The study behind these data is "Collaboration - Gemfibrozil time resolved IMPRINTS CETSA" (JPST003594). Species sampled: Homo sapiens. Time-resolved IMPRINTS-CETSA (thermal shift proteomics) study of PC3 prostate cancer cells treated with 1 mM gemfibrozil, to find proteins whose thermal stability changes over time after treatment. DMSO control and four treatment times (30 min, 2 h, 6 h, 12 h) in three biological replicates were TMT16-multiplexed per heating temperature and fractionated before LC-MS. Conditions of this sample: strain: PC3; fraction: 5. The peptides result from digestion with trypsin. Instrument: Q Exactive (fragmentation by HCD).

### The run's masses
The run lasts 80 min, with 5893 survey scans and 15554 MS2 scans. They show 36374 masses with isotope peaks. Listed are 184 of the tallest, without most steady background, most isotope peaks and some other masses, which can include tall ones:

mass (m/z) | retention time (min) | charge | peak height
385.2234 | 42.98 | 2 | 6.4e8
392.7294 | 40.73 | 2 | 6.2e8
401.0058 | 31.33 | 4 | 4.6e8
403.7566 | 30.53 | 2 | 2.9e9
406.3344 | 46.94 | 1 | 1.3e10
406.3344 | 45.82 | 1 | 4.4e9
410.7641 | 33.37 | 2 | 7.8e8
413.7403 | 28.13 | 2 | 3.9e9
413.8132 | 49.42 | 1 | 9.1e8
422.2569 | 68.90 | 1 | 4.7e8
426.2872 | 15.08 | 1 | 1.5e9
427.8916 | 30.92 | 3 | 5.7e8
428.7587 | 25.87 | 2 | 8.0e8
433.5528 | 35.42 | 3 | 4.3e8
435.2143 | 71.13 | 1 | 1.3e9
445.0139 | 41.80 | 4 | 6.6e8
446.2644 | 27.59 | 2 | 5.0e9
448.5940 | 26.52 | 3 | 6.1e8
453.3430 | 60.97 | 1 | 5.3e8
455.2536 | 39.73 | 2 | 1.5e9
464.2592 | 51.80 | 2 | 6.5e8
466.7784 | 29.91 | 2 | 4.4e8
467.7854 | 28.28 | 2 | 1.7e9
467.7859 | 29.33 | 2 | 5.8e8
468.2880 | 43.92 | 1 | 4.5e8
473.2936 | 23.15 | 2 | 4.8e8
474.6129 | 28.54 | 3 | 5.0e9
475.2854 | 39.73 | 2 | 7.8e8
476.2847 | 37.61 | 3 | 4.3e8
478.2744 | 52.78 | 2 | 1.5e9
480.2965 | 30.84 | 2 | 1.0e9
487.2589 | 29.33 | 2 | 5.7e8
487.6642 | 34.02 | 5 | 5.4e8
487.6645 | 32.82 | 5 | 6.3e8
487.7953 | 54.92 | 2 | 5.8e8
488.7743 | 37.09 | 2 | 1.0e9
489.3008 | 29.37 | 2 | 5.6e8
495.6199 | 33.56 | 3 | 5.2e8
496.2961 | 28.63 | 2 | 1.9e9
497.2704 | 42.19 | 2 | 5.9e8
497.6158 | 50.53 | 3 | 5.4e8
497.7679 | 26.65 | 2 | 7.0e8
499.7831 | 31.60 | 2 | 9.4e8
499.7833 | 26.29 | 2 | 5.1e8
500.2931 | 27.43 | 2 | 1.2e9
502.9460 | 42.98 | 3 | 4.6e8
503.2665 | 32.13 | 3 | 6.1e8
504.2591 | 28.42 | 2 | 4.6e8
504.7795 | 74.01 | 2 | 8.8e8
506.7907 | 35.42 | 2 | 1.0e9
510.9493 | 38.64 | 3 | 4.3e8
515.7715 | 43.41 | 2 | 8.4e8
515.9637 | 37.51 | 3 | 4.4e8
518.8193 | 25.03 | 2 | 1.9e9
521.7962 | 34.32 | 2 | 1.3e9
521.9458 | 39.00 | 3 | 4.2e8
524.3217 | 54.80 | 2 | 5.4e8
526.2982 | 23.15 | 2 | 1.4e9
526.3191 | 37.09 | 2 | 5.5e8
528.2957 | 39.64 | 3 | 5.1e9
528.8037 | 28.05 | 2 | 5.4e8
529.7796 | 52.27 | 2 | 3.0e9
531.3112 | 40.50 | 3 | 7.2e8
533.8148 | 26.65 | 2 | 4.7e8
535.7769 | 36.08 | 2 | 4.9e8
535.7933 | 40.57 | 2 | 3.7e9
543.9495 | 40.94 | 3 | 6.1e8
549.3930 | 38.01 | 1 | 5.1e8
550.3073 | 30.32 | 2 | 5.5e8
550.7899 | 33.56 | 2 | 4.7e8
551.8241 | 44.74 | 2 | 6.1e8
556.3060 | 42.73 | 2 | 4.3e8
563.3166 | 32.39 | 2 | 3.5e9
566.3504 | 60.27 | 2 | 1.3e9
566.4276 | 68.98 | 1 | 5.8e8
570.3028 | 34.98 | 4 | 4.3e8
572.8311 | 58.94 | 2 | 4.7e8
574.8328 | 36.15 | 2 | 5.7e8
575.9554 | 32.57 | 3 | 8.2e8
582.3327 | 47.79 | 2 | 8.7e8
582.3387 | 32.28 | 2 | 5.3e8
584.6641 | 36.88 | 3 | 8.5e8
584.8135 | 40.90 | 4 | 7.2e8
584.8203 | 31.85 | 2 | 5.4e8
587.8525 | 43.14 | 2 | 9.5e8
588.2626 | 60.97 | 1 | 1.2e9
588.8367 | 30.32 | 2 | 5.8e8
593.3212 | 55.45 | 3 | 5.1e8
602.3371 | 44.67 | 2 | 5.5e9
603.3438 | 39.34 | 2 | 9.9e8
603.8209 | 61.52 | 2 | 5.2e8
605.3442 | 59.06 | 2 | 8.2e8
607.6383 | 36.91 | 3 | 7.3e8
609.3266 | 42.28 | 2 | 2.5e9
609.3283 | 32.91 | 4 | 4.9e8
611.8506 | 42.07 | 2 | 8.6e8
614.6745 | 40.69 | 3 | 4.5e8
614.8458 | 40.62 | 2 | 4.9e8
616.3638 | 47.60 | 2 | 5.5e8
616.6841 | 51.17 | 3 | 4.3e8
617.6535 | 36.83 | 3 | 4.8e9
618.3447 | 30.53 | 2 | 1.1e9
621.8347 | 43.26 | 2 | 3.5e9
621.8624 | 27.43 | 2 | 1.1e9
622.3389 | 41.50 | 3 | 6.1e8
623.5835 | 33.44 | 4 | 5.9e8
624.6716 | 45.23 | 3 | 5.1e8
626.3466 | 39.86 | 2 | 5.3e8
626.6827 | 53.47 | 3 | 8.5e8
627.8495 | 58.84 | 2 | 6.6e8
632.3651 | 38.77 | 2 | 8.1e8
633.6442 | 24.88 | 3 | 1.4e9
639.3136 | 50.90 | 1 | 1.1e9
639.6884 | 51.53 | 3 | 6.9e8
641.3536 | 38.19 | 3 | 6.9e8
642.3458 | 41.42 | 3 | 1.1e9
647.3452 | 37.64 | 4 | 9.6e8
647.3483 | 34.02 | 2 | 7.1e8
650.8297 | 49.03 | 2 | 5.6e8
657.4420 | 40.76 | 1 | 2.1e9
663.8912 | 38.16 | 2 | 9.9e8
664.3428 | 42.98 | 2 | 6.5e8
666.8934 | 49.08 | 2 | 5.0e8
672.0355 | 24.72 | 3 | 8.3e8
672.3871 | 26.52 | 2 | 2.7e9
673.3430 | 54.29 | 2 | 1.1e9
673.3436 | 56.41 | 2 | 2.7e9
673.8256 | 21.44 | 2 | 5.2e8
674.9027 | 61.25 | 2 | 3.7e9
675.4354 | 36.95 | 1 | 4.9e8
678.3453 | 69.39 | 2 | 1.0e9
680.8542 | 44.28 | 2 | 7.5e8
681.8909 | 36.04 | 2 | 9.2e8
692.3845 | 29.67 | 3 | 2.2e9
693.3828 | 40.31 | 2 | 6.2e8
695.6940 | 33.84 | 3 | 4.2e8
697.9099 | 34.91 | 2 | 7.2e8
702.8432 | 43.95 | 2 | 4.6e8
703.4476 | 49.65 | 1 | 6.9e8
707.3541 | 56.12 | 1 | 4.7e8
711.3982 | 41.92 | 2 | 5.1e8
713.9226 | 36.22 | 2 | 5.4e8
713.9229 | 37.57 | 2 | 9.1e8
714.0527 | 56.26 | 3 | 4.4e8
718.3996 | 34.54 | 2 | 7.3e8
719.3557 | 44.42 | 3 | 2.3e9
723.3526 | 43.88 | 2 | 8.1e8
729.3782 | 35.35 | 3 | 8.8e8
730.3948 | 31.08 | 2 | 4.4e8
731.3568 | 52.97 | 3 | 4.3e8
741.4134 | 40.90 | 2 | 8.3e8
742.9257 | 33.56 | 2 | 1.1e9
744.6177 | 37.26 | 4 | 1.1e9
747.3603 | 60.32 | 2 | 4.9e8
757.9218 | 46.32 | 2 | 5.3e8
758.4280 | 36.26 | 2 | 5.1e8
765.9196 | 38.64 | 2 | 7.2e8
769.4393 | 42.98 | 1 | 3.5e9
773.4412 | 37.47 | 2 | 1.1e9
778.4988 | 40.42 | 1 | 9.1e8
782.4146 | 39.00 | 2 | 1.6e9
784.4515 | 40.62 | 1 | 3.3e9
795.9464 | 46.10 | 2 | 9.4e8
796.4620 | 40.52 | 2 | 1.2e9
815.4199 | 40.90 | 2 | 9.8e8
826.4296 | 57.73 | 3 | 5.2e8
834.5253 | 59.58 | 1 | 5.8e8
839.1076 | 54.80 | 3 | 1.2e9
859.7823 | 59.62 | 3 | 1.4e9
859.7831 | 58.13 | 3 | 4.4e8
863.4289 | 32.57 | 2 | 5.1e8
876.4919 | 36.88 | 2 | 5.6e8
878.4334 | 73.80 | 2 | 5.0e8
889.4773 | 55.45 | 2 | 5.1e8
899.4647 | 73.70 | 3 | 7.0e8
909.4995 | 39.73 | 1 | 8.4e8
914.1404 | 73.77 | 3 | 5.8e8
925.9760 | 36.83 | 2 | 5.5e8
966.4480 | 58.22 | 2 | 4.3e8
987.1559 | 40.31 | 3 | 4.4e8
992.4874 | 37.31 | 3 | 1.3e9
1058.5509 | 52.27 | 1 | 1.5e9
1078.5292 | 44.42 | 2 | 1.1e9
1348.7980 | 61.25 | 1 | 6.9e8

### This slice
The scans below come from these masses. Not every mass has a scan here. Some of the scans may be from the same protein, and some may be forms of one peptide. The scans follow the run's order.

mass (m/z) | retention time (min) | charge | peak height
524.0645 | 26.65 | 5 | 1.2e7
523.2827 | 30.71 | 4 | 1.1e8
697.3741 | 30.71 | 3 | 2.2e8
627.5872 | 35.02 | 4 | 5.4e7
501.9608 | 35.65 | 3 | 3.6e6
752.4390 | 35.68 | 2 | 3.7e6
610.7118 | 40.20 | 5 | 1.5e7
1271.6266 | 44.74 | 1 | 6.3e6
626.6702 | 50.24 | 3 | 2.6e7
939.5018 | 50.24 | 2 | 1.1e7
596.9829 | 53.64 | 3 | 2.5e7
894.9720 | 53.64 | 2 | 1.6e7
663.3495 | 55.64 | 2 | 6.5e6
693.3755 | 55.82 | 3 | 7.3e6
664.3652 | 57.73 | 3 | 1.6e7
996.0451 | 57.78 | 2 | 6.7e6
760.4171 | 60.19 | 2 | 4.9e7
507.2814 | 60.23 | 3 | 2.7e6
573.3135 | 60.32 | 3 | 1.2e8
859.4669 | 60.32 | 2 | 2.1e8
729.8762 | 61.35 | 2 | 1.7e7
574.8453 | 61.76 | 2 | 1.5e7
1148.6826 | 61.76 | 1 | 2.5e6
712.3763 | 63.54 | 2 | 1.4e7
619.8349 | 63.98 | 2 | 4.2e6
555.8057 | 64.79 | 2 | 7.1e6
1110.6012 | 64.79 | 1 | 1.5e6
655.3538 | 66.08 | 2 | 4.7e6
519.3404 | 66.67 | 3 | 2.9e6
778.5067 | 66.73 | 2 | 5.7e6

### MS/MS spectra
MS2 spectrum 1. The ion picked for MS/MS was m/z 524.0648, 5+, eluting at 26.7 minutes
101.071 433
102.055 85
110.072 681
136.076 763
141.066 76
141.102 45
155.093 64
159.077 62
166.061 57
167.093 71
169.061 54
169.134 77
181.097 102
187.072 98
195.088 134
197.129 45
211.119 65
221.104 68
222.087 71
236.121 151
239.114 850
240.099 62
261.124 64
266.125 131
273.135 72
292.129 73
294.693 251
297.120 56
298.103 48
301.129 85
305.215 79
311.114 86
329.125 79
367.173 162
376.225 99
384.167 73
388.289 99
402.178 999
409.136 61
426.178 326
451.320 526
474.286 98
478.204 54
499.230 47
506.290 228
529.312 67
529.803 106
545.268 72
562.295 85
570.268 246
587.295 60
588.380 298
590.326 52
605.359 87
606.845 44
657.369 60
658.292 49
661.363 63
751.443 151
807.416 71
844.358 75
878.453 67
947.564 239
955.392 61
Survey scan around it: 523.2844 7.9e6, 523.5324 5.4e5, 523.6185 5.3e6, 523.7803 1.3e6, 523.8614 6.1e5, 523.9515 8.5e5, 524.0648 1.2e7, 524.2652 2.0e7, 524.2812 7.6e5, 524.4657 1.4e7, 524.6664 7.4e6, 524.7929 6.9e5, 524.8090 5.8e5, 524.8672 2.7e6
Best hit: THYPAQQGEYQTHQPVYHK[TMTpro]
Estimated confidence: firm, 99%
Protein: BAG family molecular chaperone regulator 3 (BAG3, O95817)
Fragment matches: immonium Q (101.07), immonium E (102.06), immonium H (110.07), immonium Y (136.08), internal GE-CO (159.08), internal GE-H2O (169.06), internal PV-CO (169.13), internal GE (187.07), internal PV (197.13), a2 (211.12), b2-H2O (221.10), b2 (239.11), internal YP (261.12), internal HQ (266.13), internal HY-CO (273.14), internal YQ (292.13), y2++ (294.69), internal HY (301.13), whole tag (305.22), internal QTH (367.17), y3++ (376.23), b3-H2O (384.17), b3 (402.18), y1 (451.32), y5++ (474.29), b4 (499.23), y6-NH3++ (529.80), b5 (570.27), y2 (588.38), y7++ (606.85), y8++ (657.37), y3 (751.44), y5 (947.56)

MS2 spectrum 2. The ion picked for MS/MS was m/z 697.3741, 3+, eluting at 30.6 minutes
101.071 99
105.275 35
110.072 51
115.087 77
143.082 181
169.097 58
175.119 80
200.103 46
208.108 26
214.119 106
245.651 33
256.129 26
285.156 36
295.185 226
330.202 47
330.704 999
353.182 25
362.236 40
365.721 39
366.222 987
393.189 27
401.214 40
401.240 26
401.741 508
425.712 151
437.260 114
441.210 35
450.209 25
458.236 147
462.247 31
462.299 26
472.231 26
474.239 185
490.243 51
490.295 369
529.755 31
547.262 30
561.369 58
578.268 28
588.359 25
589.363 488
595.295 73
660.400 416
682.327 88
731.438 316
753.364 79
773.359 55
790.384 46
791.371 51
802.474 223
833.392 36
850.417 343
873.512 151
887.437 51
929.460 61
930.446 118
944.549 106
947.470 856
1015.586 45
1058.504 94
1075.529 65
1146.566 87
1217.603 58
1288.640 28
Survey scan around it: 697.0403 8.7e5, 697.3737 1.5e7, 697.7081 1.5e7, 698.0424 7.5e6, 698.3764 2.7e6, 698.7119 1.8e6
Best hit: [TMTpro]-GQVAAAAAAQPPASHGPER
Estimated confidence: firm, 99%
Protein: BAG family molecular chaperone regulator 3 (BAG3, O95817)
Fragment matches: immonium Q (101.07), immonium H (110.07), internal AA-CO (115.09), internal AA (143.08), internal PA (169.10), y1 (175.12), internal AQ (200.10), internal AAA (214.12), internal PAS (256.13), internal AAAA (285.16), internal PPAS (353.18), b1 (362.24), internal PASH (393.19), y3 (401.21), y8++ (425.71), y4-NH3 (441.21), internal PASHG (450.21), y4 (458.24), a2 (462.30), y9++ (474.24), internal PPASH (490.24), b2 (490.30), y10-NH3++ (529.76), internal PPASHG (547.26), a3 (561.37), y5-NH3 (578.27), b3 (589.36), y5 (595.30), b4 (660.40), y6 (682.33), b5 (731.44), y7 (753.36), b6 (802.47), y8-NH3 (833.39), y8 (850.42), b7 (873.51), y9-H2O (929.46), y9-NH3 (930.45), b8 (944.55), y9 (947.47), b9 (1015.59), y10-NH3 (1058.50), y10 (1075.53), y11 (1146.57), y12 (1217.60), y13 (1288.64)

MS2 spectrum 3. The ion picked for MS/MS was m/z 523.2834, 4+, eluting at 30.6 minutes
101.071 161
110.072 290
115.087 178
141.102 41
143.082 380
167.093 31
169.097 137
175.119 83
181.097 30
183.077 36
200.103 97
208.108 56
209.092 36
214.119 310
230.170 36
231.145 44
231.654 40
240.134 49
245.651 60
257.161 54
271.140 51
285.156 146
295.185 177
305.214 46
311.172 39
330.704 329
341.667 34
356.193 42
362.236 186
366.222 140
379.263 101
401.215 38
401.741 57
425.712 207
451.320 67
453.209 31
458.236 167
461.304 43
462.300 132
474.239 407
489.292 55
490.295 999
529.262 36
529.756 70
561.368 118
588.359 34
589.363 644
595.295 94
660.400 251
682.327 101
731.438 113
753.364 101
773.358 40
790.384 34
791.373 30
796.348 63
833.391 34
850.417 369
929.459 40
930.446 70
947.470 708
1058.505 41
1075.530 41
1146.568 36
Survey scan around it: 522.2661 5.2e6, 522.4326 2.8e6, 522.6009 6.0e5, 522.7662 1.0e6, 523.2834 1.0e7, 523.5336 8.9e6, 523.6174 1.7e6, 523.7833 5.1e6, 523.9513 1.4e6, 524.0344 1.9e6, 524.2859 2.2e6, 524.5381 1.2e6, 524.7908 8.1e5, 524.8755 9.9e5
The same neutral mass as scan 2, in a different charge state and at about the same time. The peaks in common include that scan's y6, y7, y8, y8++, y9, y9++, y10 and y11.
Best hit: [TMTpro]-GQVAAAAAAQPPASHGPER
Estimated confidence: firm, 99%
Protein: BAG family molecular chaperone regulator 3 (BAG3, O95817)
Fragment matches: immonium Q (101.07), immonium H (110.07), internal AA-CO (115.09), internal PA-CO (141.10), internal AA (143.08), internal PA (169.10), y1 (175.12), internal AQ (200.10), internal AAA (214.12), internal AAQ (271.14), internal AAAA (285.16), whole tag (305.21), y6++ (341.67), b1 (362.24), y3 (401.22), y8++ (425.71), y4 (458.24), a2 (462.30), y9++ (474.24), b2 (490.30), y10-H2O++ (529.26), y10-NH3++ (529.76), a3 (561.37), b3 (589.36), y5 (595.30), b4 (660.40), y6 (682.33), b5 (731.44), y7 (753.36), y8-NH3 (833.39), y8 (850.42), y9-H2O (929.46), y9-NH3 (930.45), y9 (947.47), y10-NH3 (1058.51), y10 (1075.53), y11 (1146.57)

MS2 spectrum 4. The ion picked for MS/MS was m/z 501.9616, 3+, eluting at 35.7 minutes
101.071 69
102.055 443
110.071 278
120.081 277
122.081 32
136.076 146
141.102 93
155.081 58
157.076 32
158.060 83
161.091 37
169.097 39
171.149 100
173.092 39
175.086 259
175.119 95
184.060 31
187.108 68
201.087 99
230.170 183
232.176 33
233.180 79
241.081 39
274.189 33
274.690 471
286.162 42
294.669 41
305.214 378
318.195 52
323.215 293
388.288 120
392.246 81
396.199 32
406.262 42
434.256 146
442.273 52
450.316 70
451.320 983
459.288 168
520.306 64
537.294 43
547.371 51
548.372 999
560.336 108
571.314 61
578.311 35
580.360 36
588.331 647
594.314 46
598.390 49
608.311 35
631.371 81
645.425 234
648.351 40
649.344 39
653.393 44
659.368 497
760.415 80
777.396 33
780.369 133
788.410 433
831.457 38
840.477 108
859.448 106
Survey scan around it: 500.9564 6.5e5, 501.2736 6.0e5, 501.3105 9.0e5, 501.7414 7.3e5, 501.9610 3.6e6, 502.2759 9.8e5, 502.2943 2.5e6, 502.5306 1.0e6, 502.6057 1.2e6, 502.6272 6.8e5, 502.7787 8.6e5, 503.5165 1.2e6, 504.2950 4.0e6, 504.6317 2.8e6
Best hit: [TMTpro]-PGEAEAPPK[TMTpro]
Estimated confidence: firm, 99%
Protein: BAG family molecular chaperone regulator 3 (BAG3, O95817)
Fragment matches: immonium E (102.06), internal AP-CO (141.10), internal AP (169.10), internal EA-CO (173.09), internal EA (201.09), y2++ (274.69), whole tag (305.21), y3++ (323.22), y1 (451.32), b2 (459.29), y2 (548.37), a3 (560.34), b3 (588.33), a4 (631.37), y3 (645.43), b4 (659.37), a5 (760.42), b5 (788.41), a6 (831.46), b6 (859.45)

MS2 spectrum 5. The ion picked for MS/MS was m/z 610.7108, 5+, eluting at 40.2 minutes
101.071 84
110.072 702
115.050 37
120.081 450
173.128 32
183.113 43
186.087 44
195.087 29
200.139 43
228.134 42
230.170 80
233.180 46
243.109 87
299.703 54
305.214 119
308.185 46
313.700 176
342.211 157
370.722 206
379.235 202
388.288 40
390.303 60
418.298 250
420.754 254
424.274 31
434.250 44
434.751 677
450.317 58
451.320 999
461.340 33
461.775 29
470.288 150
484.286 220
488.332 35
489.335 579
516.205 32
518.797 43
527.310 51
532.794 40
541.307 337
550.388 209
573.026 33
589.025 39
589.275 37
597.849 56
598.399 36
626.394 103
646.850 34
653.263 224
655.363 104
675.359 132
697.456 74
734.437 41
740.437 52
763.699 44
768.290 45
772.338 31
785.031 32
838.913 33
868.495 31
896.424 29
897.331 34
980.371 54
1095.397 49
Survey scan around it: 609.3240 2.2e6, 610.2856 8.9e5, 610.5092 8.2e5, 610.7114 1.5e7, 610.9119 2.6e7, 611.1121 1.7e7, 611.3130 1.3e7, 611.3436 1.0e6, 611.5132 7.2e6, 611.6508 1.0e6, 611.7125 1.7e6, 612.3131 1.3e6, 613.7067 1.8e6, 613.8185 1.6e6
Best hit: none found

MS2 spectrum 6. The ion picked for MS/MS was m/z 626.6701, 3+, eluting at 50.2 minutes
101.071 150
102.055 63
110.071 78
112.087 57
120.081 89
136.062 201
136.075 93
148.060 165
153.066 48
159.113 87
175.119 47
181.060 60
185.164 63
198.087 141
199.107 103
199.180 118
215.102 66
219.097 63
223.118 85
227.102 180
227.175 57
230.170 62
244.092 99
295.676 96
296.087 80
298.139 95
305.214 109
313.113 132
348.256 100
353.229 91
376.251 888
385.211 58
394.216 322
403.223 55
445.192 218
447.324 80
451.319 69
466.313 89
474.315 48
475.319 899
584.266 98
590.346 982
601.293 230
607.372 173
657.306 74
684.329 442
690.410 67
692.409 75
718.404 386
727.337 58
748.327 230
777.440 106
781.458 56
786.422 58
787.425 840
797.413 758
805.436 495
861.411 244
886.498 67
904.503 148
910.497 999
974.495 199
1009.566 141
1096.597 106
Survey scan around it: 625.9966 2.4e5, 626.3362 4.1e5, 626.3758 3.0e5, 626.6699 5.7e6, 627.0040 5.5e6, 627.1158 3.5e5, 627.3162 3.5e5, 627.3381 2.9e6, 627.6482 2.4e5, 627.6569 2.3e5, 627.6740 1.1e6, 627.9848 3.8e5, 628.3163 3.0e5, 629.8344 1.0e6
Best hit: [TMTpro]-AVDQSVLLM[Oxidation]RPEAE
Estimated confidence: firm, 99%
Protein: Alpha-2-macroglobulin (A2M, Q7SIH1, Bos taurus), a common contaminant
Fragment matches: immonium Q (101.07), immonium E (102.06), immonium R-NH3 (112.09), y1 (148.06), internal PE-CO (199.11), internal LL-CO (199.18), internal VD (215.10), y2 (219.10), internal PE (227.10), internal LL (227.18), internal DQ (244.09), internal PEA (298.14), whole tag (305.21), a1 (348.26), b1 (376.25), y4 (445.19), a2 (447.32), b2 (475.32), y5-NH3 (584.27), b3 (590.35), y5 (601.29), y6-CH4SO (684.33), a4 (690.41), b4 (718.40), y6 (748.33), a5 (777.44), b5-H2O (787.43), y7-CH4SO (797.41), b5 (805.44), y7 (861.41), b6-H2O (886.50), b6 (904.50), y8-CH4SO (910.50), y8 (974.50), y9-CH4SO (1009.57), y10-CH4SO (1096.60)

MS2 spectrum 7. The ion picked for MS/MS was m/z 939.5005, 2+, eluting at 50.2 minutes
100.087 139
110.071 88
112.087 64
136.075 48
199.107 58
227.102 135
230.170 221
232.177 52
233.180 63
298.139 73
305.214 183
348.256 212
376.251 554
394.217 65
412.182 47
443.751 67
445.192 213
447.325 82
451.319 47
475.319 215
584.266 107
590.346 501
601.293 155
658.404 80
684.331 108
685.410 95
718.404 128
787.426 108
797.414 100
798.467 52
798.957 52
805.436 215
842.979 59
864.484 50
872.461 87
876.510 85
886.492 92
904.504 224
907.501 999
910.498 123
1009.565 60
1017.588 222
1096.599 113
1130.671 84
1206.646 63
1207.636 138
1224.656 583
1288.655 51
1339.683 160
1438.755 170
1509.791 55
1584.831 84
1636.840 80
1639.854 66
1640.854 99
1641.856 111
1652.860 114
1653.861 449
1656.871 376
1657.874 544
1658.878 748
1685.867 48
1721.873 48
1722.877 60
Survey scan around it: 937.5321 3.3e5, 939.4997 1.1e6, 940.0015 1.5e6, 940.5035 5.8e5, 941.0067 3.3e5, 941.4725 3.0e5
Same neutral mass as scan 6, in a different charge state and at about the same time. The peaks in common include that scan's b1, b2, b3, b4, b5, b6, y4 and y5.
Best hit: [TMTpro]-AVDQSVLLM[Oxidation]RPEAE
Estimated confidence: firm, 99%
Protein: Alpha-2-macroglobulin (A2M, Q7SIH1, Bos taurus), a common contaminant
Fragment matches: immonium R-NH3 (112.09), internal PEA (298.14), whole tag (305.21), a1 (348.26), b1 (376.25), y4 (445.19), a2 (447.33), b2 (475.32), y5-NH3 (584.27), b3 (590.35), y5 (601.29), y6-CH4SO (684.33), b4 (718.40), b5-H2O (787.43), y7-CH4SO (797.41), b5 (805.44), a6 (876.51), b6-H2O (886.49), b6 (904.50), precursor-CH4SO++ (907.50), y8-CH4SO (910.50), y9-CH4SO (1009.57), b7 (1017.59), y10-CH4SO (1096.60), b8 (1130.67), y11-CH4SO (1224.66), y11 (1288.66), y12-CH4SO (1339.68), y13-CH4SO (1438.76)

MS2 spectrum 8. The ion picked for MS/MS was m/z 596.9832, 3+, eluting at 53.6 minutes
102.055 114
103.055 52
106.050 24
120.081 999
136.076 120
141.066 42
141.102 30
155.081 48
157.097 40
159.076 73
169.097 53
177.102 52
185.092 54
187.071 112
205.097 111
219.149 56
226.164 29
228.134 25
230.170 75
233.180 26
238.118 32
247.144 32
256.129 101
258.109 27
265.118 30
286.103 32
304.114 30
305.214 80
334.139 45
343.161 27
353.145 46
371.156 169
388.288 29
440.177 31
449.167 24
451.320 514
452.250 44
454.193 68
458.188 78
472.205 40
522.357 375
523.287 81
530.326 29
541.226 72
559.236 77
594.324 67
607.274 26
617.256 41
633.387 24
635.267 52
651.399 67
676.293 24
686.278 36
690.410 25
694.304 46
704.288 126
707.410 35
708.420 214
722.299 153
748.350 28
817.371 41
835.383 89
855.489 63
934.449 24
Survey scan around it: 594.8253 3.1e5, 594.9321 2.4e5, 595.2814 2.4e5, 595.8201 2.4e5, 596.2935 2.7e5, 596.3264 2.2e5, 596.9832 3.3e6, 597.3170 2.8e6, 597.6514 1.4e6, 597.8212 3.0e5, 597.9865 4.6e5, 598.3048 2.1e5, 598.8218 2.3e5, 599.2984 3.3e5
Best hit: SPASDTYIVFGEAK[TMTpro]
Estimated confidence: firm, 99%
Protein: Nascent polypeptide-associated complex subunit alpha (NACA, Q13765)
Fragment matches: immonium E (102.06), immonium F (120.08), immonium Y (136.08), internal AS-H2O (141.07), internal PA-CO (141.10), a2 (157.10), internal AS (159.08), internal PA (169.10), internal FG-CO (177.10), b2 (185.09), internal GE (187.07), internal FG (205.10), internal VF-CO (219.15), y1++ (226.16), a3 (228.13), b3-H2O (238.12), internal VF (247.14), b3 (256.13), internal GEA (258.11), internal TY (265.12), internal SDT-H2O (286.10), internal SDT (304.11), whole tag (305.21), internal FGE (334.14), b4 (343.16), internal PASD (371.16), b5-H2O (440.18), y1 (451.32), b5 (458.19), internal PASDT (472.21), y2 (522.36), internal YIVF (523.29), b6-H2O (541.23), b6 (559.24), y3-H2O (633.39), internal PASDTY (635.27), y3 (651.40), y4-H2O (690.41), a7 (694.30), b7-H2O (704.29), y4 (708.42), b7 (722.30), b8-H2O (817.37), b8 (835.38), y5 (855.49), b9 (934.45)

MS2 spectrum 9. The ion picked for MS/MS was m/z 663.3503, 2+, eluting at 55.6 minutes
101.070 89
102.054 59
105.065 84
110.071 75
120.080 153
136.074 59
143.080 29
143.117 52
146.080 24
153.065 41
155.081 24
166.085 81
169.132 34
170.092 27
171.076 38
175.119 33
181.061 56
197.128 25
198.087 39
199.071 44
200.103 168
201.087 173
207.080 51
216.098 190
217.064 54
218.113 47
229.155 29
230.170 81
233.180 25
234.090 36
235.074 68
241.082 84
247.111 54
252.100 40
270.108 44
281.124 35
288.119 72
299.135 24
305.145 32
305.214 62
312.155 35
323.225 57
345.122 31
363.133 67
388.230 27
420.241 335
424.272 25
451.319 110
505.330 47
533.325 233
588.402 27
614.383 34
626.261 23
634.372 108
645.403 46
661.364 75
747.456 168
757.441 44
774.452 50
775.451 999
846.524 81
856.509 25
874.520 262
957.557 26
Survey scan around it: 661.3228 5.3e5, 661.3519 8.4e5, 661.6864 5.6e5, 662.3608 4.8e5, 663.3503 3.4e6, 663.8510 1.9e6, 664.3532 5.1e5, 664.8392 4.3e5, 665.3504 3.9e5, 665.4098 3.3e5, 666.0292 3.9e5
Best hit: [TMTpro]-DIELVM[Oxidation]SQA
Estimated confidence: firm, 99%
Protein: Nascent polypeptide-associated complex subunit alpha (NACA, Q13765)
Fragment matches: immonium Q (101.07), immonium E (102.05), internal SQ-H2O (198.09), y2-H2O (200.10), y2-NH3 (201.09), internal M[Oxidation]S-CO (207.08), internal SQ (216.10), internal M[Oxidation]S-H2O (217.06), y2 (218.11), internal M[Oxidation]S (235.07), internal VM[Oxidation] (247.11), y3-NH3 (288.12), y3 (305.15), whole tag (305.21), internal M[Oxidation]SQ-H2O (345.12), internal M[Oxidation]SQ (363.13), b1 (420.24), a2 (505.33), b2 (533.33), a3 (634.37), a4 (747.46), b4-H2O (757.44), b4 (775.45), a5 (846.52), b5-H2O (856.51), b5 (874.52), b6-CH4SO (957.56)

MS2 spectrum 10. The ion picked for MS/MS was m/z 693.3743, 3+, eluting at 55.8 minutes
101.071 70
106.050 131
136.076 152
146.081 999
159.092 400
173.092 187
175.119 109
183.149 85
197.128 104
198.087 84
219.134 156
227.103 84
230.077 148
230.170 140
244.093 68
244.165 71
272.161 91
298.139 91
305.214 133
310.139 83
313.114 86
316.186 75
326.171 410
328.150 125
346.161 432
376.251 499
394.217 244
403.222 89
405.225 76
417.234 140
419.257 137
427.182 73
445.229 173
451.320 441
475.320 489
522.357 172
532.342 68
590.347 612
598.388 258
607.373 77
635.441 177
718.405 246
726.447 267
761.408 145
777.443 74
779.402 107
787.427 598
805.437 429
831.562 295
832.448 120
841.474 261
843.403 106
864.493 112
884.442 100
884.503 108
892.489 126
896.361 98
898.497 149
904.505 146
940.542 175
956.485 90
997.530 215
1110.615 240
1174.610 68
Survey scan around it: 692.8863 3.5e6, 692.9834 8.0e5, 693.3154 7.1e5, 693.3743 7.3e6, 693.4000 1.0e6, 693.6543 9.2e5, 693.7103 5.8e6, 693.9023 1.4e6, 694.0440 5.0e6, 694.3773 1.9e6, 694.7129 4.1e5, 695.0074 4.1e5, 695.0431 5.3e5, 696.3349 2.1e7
Compared with scan 6, this peptide measures about 200.11 Da heavier. The peaks in common include scan 6's b1, b2, b3, b4, b5 and b6. Moved by the same mass: that scan's y8 to 1174.61 (y10 here).
Best hit: [TMTpro]-AVDQSVLLM[Oxidation]RPEAELS
Estimated confidence: firm, 99%
Protein: Alpha-2-macroglobulin (A2M, Q7SIH1, Bos taurus), a common contaminant
Fragment matches: immonium Q (101.07), y1 (106.05), y2 (219.13), internal PEA (298.14), whole tag (305.21), b1 (376.25), internal PEAE (427.18), b2 (475.32), b3 (590.35), b4 (718.41), a5 (777.44), b5-H2O (787.43), b5 (805.44), y8-CH4SO (884.44), b6 (904.51), y9-CH4SO (997.53), y10-CH4SO (1110.62), y10 (1174.61)

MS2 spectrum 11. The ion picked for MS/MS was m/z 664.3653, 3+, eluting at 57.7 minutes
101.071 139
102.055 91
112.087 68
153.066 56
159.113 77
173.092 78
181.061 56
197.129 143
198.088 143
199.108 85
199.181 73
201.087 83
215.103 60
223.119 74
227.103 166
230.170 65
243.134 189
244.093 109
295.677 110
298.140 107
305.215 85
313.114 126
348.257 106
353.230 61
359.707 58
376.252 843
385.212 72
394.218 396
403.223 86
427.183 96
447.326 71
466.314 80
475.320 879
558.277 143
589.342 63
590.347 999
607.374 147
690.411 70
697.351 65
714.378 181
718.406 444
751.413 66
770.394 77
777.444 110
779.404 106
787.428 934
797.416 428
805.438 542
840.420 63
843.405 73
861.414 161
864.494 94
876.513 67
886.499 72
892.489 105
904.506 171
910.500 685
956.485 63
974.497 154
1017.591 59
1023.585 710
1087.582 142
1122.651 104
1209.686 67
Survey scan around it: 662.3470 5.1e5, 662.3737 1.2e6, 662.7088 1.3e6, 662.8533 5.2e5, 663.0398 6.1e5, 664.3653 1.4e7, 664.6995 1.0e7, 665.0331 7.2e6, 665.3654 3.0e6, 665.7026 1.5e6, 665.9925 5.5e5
Against scan 10, the neutral mass is about 87.03 Da lighter. Shared peaks include scan 10's b1, b2, b3, b4, b5 and b6. Shifted by that mass: scan 10's y10 to 1087.58 (y9 here).
Best hit: [TMTpro]-AVDQSVLLM[Oxidation]RPEAEL
Estimated confidence: firm, 99%
Protein: Alpha-2-macroglobulin (A2M, Q7SIH1, Bos taurus), a common contaminant
Fragment matches: immonium Q (101.07), immonium E (102.06), immonium R-NH3 (112.09), internal EA-CO (173.09), internal PE-CO (199.11), internal EA (201.09), internal VD (215.10), internal PE (227.10), y2-H2O (243.13), internal DQ (244.09), internal PEA (298.14), whole tag (305.22), a1 (348.26), b1 (376.25), internal PEAE (427.18), a2 (447.33), b2 (475.32), y5 (558.28), b3 (590.35), a4 (690.41), y6-NH3 (697.35), y6 (714.38), b4 (718.41), a5 (777.44), b5-H2O (787.43), y7-CH4SO (797.42), b5 (805.44), y7-H2O (843.41), y7 (861.41), a6 (876.51), b6-H2O (886.50), b6 (904.51), y8-CH4SO (910.50), y8-H2O (956.49), y8 (974.50), b7 (1017.59), y9-CH4SO (1023.59), y9 (1087.58), y10-CH4SO (1122.65), y11-CH4SO (1209.69)

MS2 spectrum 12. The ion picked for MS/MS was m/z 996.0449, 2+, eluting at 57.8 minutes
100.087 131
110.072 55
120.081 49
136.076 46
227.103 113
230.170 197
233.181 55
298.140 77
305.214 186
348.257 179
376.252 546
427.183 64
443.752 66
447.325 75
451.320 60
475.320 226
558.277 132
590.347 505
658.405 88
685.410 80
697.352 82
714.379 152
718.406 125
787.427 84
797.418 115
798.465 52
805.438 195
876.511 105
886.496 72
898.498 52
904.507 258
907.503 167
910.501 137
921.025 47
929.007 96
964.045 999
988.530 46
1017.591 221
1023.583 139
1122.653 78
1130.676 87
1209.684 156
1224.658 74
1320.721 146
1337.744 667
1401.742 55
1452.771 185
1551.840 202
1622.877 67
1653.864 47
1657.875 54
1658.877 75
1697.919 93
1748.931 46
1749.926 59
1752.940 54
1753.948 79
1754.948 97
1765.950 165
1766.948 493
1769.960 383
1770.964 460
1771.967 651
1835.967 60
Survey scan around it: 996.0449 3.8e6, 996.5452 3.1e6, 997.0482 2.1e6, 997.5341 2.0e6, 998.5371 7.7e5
The same neutral mass as scan 11, in a different charge state and at about the same time. Recurring here: scan 11's b2, b3, b4, b5, b6, b7, y5 and y6.
Best hit: [TMTpro]-AVDQSVLLM[Oxidation]RPEAEL
Estimated confidence: firm, 99%
Protein: Alpha-2-macroglobulin (A2M, Q7SIH1, Bos taurus), a common contaminant
Fragment matches: internal PEA (298.14), whole tag (305.21), a1 (348.26), b1 (376.25), internal PEAE (427.18), a2 (447.33), b2 (475.32), y5 (558.28), b3 (590.35), y6-NH3 (697.35), y6 (714.38), b4 (718.41), b5-H2O (787.43), y7-CH4SO (797.42), b5 (805.44), a6 (876.51), b6-H2O (886.50), b6 (904.51), y8-CH4SO (910.50), precursor-CH4SO++ (964.05), b7 (1017.59), y9-CH4SO (1023.58), y10-CH4SO (1122.65), b8 (1130.68), y11-CH4SO (1209.68), y12-CH4SO (1337.74), y12 (1401.74), y13-CH4SO (1452.77), y14-CH4SO (1551.84)

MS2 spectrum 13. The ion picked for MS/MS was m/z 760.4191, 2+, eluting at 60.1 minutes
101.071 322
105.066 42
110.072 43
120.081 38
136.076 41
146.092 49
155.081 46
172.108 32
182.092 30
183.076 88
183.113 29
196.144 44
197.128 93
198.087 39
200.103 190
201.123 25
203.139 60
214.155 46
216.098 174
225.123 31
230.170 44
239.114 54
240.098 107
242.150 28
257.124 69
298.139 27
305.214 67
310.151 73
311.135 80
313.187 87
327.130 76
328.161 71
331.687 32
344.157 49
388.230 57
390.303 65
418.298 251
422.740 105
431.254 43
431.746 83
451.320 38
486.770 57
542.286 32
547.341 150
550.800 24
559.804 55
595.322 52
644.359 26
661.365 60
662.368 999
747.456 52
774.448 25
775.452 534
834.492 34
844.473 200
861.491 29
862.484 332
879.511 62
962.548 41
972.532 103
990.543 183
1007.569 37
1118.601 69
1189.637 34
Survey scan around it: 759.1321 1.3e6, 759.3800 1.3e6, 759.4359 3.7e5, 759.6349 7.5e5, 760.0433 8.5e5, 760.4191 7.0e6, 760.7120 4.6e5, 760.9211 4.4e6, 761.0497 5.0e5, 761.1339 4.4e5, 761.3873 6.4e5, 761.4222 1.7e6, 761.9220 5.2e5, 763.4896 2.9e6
Best hit: [TMTpro]-IEDLSQQAQLA
Estimated confidence: firm, 99%
Protein: Nascent polypeptide-associated complex subunit alpha (NACA, Q13765)
Fragment matches: immonium Q (101.07), internal QA-CO (172.11), internal LS-H2O (183.11), internal SQ-H2O (198.09), internal QA (200.10), internal LS (201.12), y2 (203.14), internal QL-CO (214.16), internal SQ (216.10), internal QL (242.15), internal QQ (257.12), whole tag (305.21), y3-H2O (313.19), internal QQA (328.16), internal SQQ (344.16), a1 (390.30), b1 (418.30), b2 (547.34), b3-H2O (644.36), b3 (662.37), a4 (747.46), b4 (775.45), a5 (834.49), b5-H2O (844.47), b5 (862.48), a6 (962.55), b6-H2O (972.53), b6 (990.54), b7 (1118.60), b8 (1189.64)

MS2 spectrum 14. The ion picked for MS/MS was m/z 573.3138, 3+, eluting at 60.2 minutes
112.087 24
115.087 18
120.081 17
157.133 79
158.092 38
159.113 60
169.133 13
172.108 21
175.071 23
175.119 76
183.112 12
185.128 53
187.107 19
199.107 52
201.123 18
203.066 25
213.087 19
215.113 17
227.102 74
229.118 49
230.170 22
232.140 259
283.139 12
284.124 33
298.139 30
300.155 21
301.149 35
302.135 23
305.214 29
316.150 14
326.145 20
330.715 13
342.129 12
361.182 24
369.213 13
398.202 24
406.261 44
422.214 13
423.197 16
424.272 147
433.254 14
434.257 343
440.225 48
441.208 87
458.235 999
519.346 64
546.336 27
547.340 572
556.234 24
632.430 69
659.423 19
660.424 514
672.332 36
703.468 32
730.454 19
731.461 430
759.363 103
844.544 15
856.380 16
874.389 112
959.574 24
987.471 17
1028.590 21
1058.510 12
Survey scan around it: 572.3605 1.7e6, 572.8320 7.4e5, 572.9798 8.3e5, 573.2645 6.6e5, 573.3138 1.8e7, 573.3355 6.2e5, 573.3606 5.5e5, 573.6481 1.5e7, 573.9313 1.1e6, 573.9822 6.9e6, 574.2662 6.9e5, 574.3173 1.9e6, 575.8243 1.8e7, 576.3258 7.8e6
Best hit: [TMTpro]-ELLALDSVDPEGR
Estimated confidence: firm, 99%
Protein: BAG family molecular chaperone regulator 3 (BAG3, O95817)
Fragment matches: immonium R-NH3 (112.09), internal LA-CO (157.13), y1-NH3 (158.09), internal SV-CO (159.11), internal DS-CO (175.07), y1 (175.12), internal LA (185.13), internal SV (187.11), internal PE-CO (199.11), internal LD-CO (201.12), internal DS (203.07), internal DP (213.09), y2-NH3 (215.11), internal PE (227.10), internal LD (229.12), y2 (232.14), internal PEG (284.12), internal LDS-H2O (298.14), internal ALD (300.16), internal DSV (302.14), whole tag (305.21), internal LDS (316.15), internal DPE (342.13), y3 (361.18), a1 (406.26), b1 (434.26), y4-H2O (440.23), y4-NH3 (441.21), y4 (458.24), a2 (519.35), b2 (547.34), y5-NH3 (556.23), a3 (632.43), b3 (660.42), y6 (672.33), a4 (703.47), b4 (731.46), y7 (759.36), b5 (844.54), y8-H2O (856.38), y8 (874.39), b6 (959.57), y9 (987.47), b7-H2O (1028.59), y10 (1058.51)

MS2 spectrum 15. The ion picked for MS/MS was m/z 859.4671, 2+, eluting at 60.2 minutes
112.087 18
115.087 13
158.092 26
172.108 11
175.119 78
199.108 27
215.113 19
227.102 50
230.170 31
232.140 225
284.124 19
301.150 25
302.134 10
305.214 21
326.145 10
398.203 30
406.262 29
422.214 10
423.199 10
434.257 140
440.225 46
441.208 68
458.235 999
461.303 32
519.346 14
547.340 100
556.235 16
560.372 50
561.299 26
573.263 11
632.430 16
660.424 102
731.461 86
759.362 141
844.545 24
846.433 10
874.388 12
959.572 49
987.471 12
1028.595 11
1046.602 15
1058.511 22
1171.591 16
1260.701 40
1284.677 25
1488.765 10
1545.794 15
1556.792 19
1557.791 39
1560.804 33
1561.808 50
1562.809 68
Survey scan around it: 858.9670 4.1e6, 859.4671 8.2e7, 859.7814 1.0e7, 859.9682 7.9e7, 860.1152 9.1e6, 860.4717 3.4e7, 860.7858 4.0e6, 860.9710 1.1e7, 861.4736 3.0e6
Same neutral mass as scan 14, in a different charge state and at about the same time. The peaks in common include scan 14's b6, y1, y2, y4, y7, y8, y9 and y10.
Best hit: [TMTpro]-ELLALDSVDPEGR
Estimated confidence: firm, 99%
Protein: BAG family molecular chaperone regulator 3 (BAG3, O95817)
Fragment matches: immonium R-NH3 (112.09), y1-NH3 (158.09), y1 (175.12), internal PE-CO (199.11), y2-NH3 (215.11), internal PE (227.10), y2 (232.14), internal PEG (284.12), internal DSV (302.13), whole tag (305.21), a1 (406.26), b1 (434.26), y4-H2O (440.23), y4-NH3 (441.21), y4 (458.24), a2 (519.35), b2 (547.34), y5-NH3 (556.24), y5 (573.26), a3 (632.43), b3 (660.42), b4 (731.46), y7 (759.36), b5 (844.55), y8 (874.39), b6 (959.57), y9 (987.47), b7-H2O (1028.60), b7 (1046.60), y10 (1058.51), y11 (1171.59), b9 (1260.70), y12 (1284.68)

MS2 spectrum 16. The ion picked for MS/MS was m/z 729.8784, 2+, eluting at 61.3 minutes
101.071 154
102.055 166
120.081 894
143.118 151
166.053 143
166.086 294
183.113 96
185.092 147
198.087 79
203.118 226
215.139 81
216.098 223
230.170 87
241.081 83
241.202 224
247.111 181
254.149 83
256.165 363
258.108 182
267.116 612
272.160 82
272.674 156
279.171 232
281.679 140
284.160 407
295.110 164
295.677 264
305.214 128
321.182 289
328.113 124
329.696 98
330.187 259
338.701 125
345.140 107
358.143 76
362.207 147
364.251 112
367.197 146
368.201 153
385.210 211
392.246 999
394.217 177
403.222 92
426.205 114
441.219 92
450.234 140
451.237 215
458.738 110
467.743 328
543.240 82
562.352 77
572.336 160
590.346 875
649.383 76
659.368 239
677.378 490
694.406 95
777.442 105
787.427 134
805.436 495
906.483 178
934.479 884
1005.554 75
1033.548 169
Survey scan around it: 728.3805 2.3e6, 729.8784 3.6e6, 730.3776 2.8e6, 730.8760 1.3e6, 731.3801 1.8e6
Best hit: [TMTpro]-SPTSQEVM[Oxidation]FL
Estimated confidence: firm, 99%
Protein: Alpha-2-macroglobulin (A2M, Q7SIH1, Bos taurus), a common contaminant
Fragment matches: immonium Q (101.07), immonium E (102.06), immonium F (120.08), internal SQ-H2O (198.09), internal SQ (216.10), internal VM[Oxidation] (247.11), internal QE (258.11), internal M[Oxidation]F-CO (267.12), y2 (279.17), internal M[Oxidation]F (295.11), whole tag (305.21), internal SQE (345.14), y3-CH4SO (362.21), a1 (364.25), b1 (392.25), y3 (426.21), internal PTSQE (543.24), a3 (562.35), b3-H2O (572.34), b3 (590.35), a4 (649.38), b4-H2O (659.37), b4 (677.38), a5 (777.44), b5-H2O (787.43), b5 (805.44), a6 (906.48), b6 (934.48), a7 (1005.55), b7 (1033.55)

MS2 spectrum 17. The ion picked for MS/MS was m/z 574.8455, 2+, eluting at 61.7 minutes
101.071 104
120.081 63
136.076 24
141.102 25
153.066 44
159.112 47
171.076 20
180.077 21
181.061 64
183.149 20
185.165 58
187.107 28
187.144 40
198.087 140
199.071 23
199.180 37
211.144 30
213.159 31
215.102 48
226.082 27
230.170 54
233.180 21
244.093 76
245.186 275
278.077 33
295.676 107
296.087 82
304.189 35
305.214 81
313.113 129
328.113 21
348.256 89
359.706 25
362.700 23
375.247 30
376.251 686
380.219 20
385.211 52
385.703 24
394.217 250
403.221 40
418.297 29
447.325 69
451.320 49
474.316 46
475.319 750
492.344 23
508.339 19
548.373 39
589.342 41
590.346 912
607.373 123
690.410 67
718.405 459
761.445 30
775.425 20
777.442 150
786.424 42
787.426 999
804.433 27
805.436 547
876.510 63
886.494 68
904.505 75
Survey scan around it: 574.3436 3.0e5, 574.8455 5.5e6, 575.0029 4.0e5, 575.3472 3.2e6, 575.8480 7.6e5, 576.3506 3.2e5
Compared with scan 7, the neutral mass is about 729.31 Da lighter. The peaks in common include that scan's b1, b2, b3, b4, b5 and b6.
Best hit: [TMTpro]-AVDQSVLL
Estimated confidence: firm, 98%
Protein: Alpha-2-macroglobulin (A2M, Q7SIH1, Bos taurus) (or a close relative), a common contaminant
Fragment matches: immonium Q (101.07), internal SV-CO (159.11), internal VL-CO (185.17), internal SV (187.11), internal VL (213.16), internal VD (215.10), internal DQ (244.09), y2 (245.19), whole tag (305.21), a1 (348.26), b1 (376.25), a2 (447.33), b2 (475.32), b3 (590.35), a4 (690.41), b4 (718.41), a5 (777.44), b5-H2O (787.43), b5 (805.44), a6 (876.51), b6-H2O (886.49), b6 (904.51)

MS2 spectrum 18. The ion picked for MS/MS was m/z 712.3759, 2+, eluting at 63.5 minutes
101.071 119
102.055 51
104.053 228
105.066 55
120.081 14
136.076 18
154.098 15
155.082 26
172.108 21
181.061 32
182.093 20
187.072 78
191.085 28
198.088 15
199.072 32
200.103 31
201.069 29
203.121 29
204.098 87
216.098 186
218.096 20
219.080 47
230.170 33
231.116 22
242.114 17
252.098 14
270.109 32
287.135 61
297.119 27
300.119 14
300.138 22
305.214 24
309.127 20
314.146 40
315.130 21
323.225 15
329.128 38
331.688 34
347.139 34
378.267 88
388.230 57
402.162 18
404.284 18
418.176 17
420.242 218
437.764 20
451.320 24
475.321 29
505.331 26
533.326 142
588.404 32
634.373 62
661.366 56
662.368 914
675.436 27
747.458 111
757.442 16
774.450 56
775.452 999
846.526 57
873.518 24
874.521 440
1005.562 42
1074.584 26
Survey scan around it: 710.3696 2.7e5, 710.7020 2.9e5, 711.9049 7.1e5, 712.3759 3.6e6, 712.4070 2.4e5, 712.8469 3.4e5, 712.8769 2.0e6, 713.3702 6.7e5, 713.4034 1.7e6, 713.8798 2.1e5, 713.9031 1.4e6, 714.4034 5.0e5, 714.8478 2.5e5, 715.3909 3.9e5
Relative to scan 9, the neutral mass is about 98.05 Da heavier. The peaks in common include that scan's b1, b2, b4 and b5.
Best hit: [TMTpro]-DIELVMSQAN
Estimated confidence: firm, 99%
Protein: Nascent polypeptide-associated complex subunit alpha (NACA, Q13765)
Fragment matches: immonium Q (101.07), immonium E (102.06), immonium M (104.05), internal QA-CO (172.11), y2-NH3 (187.07), internal MS-CO (191.09), internal SQ-H2O (198.09), internal QA (200.10), internal MS-H2O (201.07), internal VM-CO (203.12), y2 (204.10), internal SQ (216.10), internal MS (219.08), internal VM (231.12), internal SQA (287.14), whole tag (305.21), y3-H2O (314.15), y3-NH3 (315.13), internal MSQ-H2O (329.13), internal MSQ (347.14), y4-NH3 (402.16), internal MSQA (418.18), b1 (420.24), a2 (505.33), b2 (533.33), a3 (634.37), b3 (662.37), a4 (747.46), b4-H2O (757.44), b4 (775.45), a5 (846.53), b5 (874.52), b6 (1005.56), b7-H2O (1074.58)

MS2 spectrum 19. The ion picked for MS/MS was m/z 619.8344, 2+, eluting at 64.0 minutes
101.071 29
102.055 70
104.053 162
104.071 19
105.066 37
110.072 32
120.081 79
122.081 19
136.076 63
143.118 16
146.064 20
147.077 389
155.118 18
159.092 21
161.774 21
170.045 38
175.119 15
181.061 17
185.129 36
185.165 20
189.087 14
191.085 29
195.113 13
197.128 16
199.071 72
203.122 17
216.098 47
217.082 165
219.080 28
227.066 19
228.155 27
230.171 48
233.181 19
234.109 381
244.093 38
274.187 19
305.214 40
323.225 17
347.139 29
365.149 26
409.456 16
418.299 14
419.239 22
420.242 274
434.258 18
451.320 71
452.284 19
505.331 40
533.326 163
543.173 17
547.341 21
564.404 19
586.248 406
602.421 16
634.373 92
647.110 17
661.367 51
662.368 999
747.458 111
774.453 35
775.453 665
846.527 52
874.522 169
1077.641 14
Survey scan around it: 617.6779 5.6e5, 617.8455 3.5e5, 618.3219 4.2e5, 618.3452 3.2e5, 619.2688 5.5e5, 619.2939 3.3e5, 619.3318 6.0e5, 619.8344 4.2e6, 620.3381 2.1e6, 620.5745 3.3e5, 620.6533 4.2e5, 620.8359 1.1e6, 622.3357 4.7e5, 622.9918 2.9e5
Relative to scan 18, this peptide measures about 185.08 Da lighter. The peaks in common include scan 18's b1, b2, b3, b4 and b5.
Best hit: [TMTpro]-DIELVMSQ
Estimated confidence: firm, 99%
Protein: Nascent polypeptide-associated complex subunit alpha (NACA, Q13765)
Fragment matches: immonium Q (101.07), immonium E (102.06), immonium M (104.05), y1 (147.08), internal MS-CO (191.09), y2-H2O (216.10), y2-NH3 (217.08), internal MS (219.08), y2 (234.11), whole tag (305.21), y3-H2O (347.14), y3 (365.15), b1 (420.24), a2 (505.33), b2 (533.33), a3 (634.37), b3 (662.37), a4 (747.46), b4 (775.45), a5 (846.53), b5 (874.52)

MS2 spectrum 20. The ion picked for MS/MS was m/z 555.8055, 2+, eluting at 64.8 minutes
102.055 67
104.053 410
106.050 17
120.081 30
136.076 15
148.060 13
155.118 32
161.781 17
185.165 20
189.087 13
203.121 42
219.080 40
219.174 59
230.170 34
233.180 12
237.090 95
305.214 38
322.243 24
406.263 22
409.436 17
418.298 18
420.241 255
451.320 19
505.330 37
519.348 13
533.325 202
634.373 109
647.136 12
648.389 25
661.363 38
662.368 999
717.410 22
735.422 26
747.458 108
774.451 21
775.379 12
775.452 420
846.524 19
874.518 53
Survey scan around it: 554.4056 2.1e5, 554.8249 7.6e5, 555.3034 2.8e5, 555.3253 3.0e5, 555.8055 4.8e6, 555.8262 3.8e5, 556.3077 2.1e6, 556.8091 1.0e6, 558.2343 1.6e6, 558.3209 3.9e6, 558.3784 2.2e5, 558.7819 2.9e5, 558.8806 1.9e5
Compared with scan 19, this peptide measures about 128.06 Da lighter. The peaks in common include scan 19's b1, b2, b3, b4 and b5. Shifted by that mass: that scan's y2 to 106.05 (y1 here), y3 to 237.09 (y2 here).
Best hit: [TMTpro]-DIELVMS
Estimated confidence: firm, 99%
Protein: Nascent polypeptide-associated complex subunit alpha (NACA, Q13765)
Fragment matches: immonium E (102.06), immonium M (104.05), y1 (106.05), y2-H2O (219.08), y2 (237.09), whole tag (305.21), b1 (420.24), a2 (505.33), b2 (533.33), a3 (634.37), b3 (662.37), a4 (747.46), b4 (775.45), a5 (846.52), b5 (874.52)

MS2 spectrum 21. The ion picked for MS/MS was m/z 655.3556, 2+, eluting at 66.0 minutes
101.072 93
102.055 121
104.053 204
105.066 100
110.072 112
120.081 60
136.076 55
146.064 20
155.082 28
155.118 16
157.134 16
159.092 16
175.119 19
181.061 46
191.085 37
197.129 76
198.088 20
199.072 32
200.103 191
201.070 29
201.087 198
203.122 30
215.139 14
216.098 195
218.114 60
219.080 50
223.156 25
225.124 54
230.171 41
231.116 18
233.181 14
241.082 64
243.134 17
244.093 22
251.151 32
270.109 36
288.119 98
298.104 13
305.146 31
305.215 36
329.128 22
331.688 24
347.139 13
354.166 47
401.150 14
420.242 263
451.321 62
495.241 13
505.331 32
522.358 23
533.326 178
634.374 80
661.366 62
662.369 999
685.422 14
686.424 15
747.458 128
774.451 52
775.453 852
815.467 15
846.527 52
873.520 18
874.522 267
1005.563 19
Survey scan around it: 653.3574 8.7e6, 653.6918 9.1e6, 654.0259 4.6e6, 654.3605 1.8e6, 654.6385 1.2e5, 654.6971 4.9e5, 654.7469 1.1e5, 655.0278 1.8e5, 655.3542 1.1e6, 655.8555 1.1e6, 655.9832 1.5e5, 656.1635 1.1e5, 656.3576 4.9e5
Relative to scan 9, this peptide measures about 15.99 Da lighter. The peaks in common include that scan's b1, b2, b4, b5, y2 and y3.
Best hit: [TMTpro]-DIELVMSQA
Estimated confidence: firm, 99%
Protein: Nascent polypeptide-associated complex subunit alpha (NACA, Q13765)
Fragment matches: immonium Q (101.07), immonium E (102.06), immonium M (104.05), internal MS-CO (191.09), internal SQ-H2O (198.09), y2-H2O (200.10), internal MS-H2O (201.07), y2-NH3 (201.09), internal VM-CO (203.12), internal IE-CO (215.14), internal SQ (216.10), y2 (218.11), internal MS (219.08), internal IE-H2O (225.12), internal VM (231.12), internal IE (243.13), y3-NH3 (288.12), y3 (305.15), whole tag (305.22), internal MSQ-H2O (329.13), internal MSQ (347.14), b1 (420.24), a2 (505.33), b2 (533.33), a3 (634.37), b3 (662.37), a4 (747.46), b4 (775.45), a5 (846.53), b5 (874.52), b6 (1005.56)

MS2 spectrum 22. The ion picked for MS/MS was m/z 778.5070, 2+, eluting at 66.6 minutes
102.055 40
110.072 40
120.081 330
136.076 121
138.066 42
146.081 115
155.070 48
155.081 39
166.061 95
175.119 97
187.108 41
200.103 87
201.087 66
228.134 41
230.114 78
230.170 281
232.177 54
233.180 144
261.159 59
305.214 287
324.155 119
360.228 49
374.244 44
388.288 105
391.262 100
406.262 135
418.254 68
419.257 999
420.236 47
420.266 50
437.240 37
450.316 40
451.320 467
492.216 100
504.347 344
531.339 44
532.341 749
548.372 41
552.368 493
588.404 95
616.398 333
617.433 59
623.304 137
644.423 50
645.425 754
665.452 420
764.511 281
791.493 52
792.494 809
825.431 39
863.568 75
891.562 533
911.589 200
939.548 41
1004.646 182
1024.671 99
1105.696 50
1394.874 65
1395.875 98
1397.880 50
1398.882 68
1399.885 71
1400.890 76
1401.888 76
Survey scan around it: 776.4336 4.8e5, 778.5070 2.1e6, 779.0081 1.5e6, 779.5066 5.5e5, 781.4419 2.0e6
Best hit: [TMTpro]-NILFVITK[TMTpro]
Estimated confidence: firm, 99%
Protein: Nascent polypeptide-associated complex subunit alpha (NACA, Q13765) (or a close relative)
Fragment matches: immonium F (120.08), internal LF (261.16), whole tag (305.21), internal LFV (360.23), internal ILF (374.24), a1 (391.26), b1 (419.26), y1 (451.32), a2 (504.35), b2 (532.34), y2 (552.37), a3 (617.43), b3 (645.43), y3 (665.45), b4 (792.49), a5 (863.57), b5 (891.56), y5 (911.59), b6 (1004.65), y6 (1024.67), b7 (1105.70)

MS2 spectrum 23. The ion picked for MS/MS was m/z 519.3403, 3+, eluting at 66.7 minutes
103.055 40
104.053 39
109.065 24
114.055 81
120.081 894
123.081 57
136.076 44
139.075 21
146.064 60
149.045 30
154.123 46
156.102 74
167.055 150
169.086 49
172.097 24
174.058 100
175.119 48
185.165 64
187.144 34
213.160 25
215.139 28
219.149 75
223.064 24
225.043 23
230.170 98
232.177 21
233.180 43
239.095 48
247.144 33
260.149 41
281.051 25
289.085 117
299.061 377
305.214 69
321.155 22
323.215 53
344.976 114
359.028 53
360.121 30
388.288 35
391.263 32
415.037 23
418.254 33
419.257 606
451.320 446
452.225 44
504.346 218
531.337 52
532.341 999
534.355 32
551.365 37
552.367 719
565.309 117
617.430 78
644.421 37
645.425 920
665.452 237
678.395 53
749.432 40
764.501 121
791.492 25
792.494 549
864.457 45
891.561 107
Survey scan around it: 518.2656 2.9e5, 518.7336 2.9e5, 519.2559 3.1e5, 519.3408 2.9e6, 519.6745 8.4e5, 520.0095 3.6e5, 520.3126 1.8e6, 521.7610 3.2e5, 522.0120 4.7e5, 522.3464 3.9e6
Same neutral mass as scan 22, at another charge and at about the same time. Shared peaks include that scan's b1, b2, b3, b4, b5, y1, y2 and y3.
Best hit: [TMTpro]-NILFVITK[TMTpro]
Estimated confidence: firm, 99%
Protein: Nascent polypeptide-associated complex subunit alpha (NACA, Q13765) (or a close relative)
Fragment matches: immonium F (120.08), internal VI-CO (185.17), internal IT-CO (187.14), internal VI (213.16), internal IT (215.14), internal FV-CO (219.15), internal FV (247.14), whole tag (305.21), a1 (391.26), b1 (419.26), y1 (451.32), a2 (504.35), b2 (532.34), y2-H2O (534.36), y2 (552.37), a3 (617.43), b3 (645.43), y3 (665.45), a4 (764.50), b4 (792.49), b5 (891.56)

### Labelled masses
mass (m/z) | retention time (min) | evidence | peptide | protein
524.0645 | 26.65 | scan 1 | THYPAQQGEYQTHQPVYHK[TMTpro] | BAG3
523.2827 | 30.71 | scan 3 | [TMTpro]-GQVAAAAAAQPPASHGPER | BAG3
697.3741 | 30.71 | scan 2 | [TMTpro]-GQVAAAAAAQPPASHGPER | BAG3
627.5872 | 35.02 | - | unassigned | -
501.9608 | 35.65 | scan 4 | [TMTpro]-PGEAEAPPK[TMTpro] | BAG3
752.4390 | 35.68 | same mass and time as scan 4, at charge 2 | [TMTpro]-PGEAEAPPK[TMTpro] | BAG3
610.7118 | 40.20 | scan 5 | unassigned | -
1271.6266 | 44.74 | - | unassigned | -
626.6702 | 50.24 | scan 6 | [TMTpro]-AVDQSVLLM[Oxidation]RPEAE | A2M of Bos taurus, a contaminant
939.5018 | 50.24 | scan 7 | [TMTpro]-AVDQSVLLM[Oxidation]RPEAE | A2M of Bos taurus, a contaminant
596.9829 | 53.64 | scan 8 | SPASDTYIVFGEAK[TMTpro] | NACA
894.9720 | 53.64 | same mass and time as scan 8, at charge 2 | SPASDTYIVFGEAK[TMTpro] | NACA
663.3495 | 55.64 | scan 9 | [TMTpro]-DIELVM[Oxidation]SQA | NACA
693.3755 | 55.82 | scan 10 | [TMTpro]-AVDQSVLLM[Oxidation]RPEAELS | A2M of Bos taurus, a contaminant
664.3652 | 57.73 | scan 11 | [TMTpro]-AVDQSVLLM[Oxidation]RPEAEL | A2M of Bos taurus, a contaminant
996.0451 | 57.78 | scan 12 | [TMTpro]-AVDQSVLLM[Oxidation]RPEAEL | A2M of Bos taurus, a contaminant
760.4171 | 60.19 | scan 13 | [TMTpro]-IEDLSQQAQLA | NACA
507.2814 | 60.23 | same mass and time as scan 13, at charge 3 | [TMTpro]-IEDLSQQAQLA | NACA
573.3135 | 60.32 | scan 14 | [TMTpro]-ELLALDSVDPEGR | BAG3
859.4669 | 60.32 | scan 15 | [TMTpro]-ELLALDSVDPEGR | BAG3
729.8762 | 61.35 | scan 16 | [TMTpro]-SPTSQEVM[Oxidation]FL | A2M of Bos taurus, a contaminant
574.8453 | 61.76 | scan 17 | [TMTpro]-AVDQSVLL | A2M of Bos taurus (or a close relative), a contaminant
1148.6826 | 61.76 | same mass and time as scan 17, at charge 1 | [TMTpro]-AVDQSVLL | A2M of Bos taurus (or a close relative), a contaminant
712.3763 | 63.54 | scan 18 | [TMTpro]-DIELVMSQAN | NACA
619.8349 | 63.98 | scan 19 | [TMTpro]-DIELVMSQ | NACA
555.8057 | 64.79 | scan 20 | [TMTpro]-DIELVMS | NACA
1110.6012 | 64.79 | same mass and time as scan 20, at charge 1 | [TMTpro]-DIELVMS | NACA
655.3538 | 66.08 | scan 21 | [TMTpro]-DIELVMSQA | NACA
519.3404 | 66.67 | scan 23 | [TMTpro]-NILFVITK[TMTpro] | NACA (or a close relative)
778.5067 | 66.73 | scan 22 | [TMTpro]-NILFVITK[TMTpro] | NACA (or a close relative)

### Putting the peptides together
- Scans 1, 2, 3, 4, 14 and 15: 4 peptides of BAG family molecular chaperone regulator 3 (BAG3, O95817). These scans cover residues 152-170, 231-249, 410-418 and 461-473 of its 575 residues.
- Scans 6, 7, 10, 11, 12, 16 and 17: 5 peptides of Alpha-2-macroglobulin (A2M, Q7SIH1, Bos taurus), a common contaminant. These scans cover residues 94-103 and 599-614 of its 1510 residues. 1 of the peptides could also come from a close relative.
- Scans 8, 9, 13, 18, 19, 20, 21, 22 and 23: 7 peptides of Nascent polypeptide-associated complex subunit alpha (NACA, Q13765). These scans cover residues 101-108, 114-138 and 180-189 of its 215 residues. 1 of the peptides could also come from a close relative.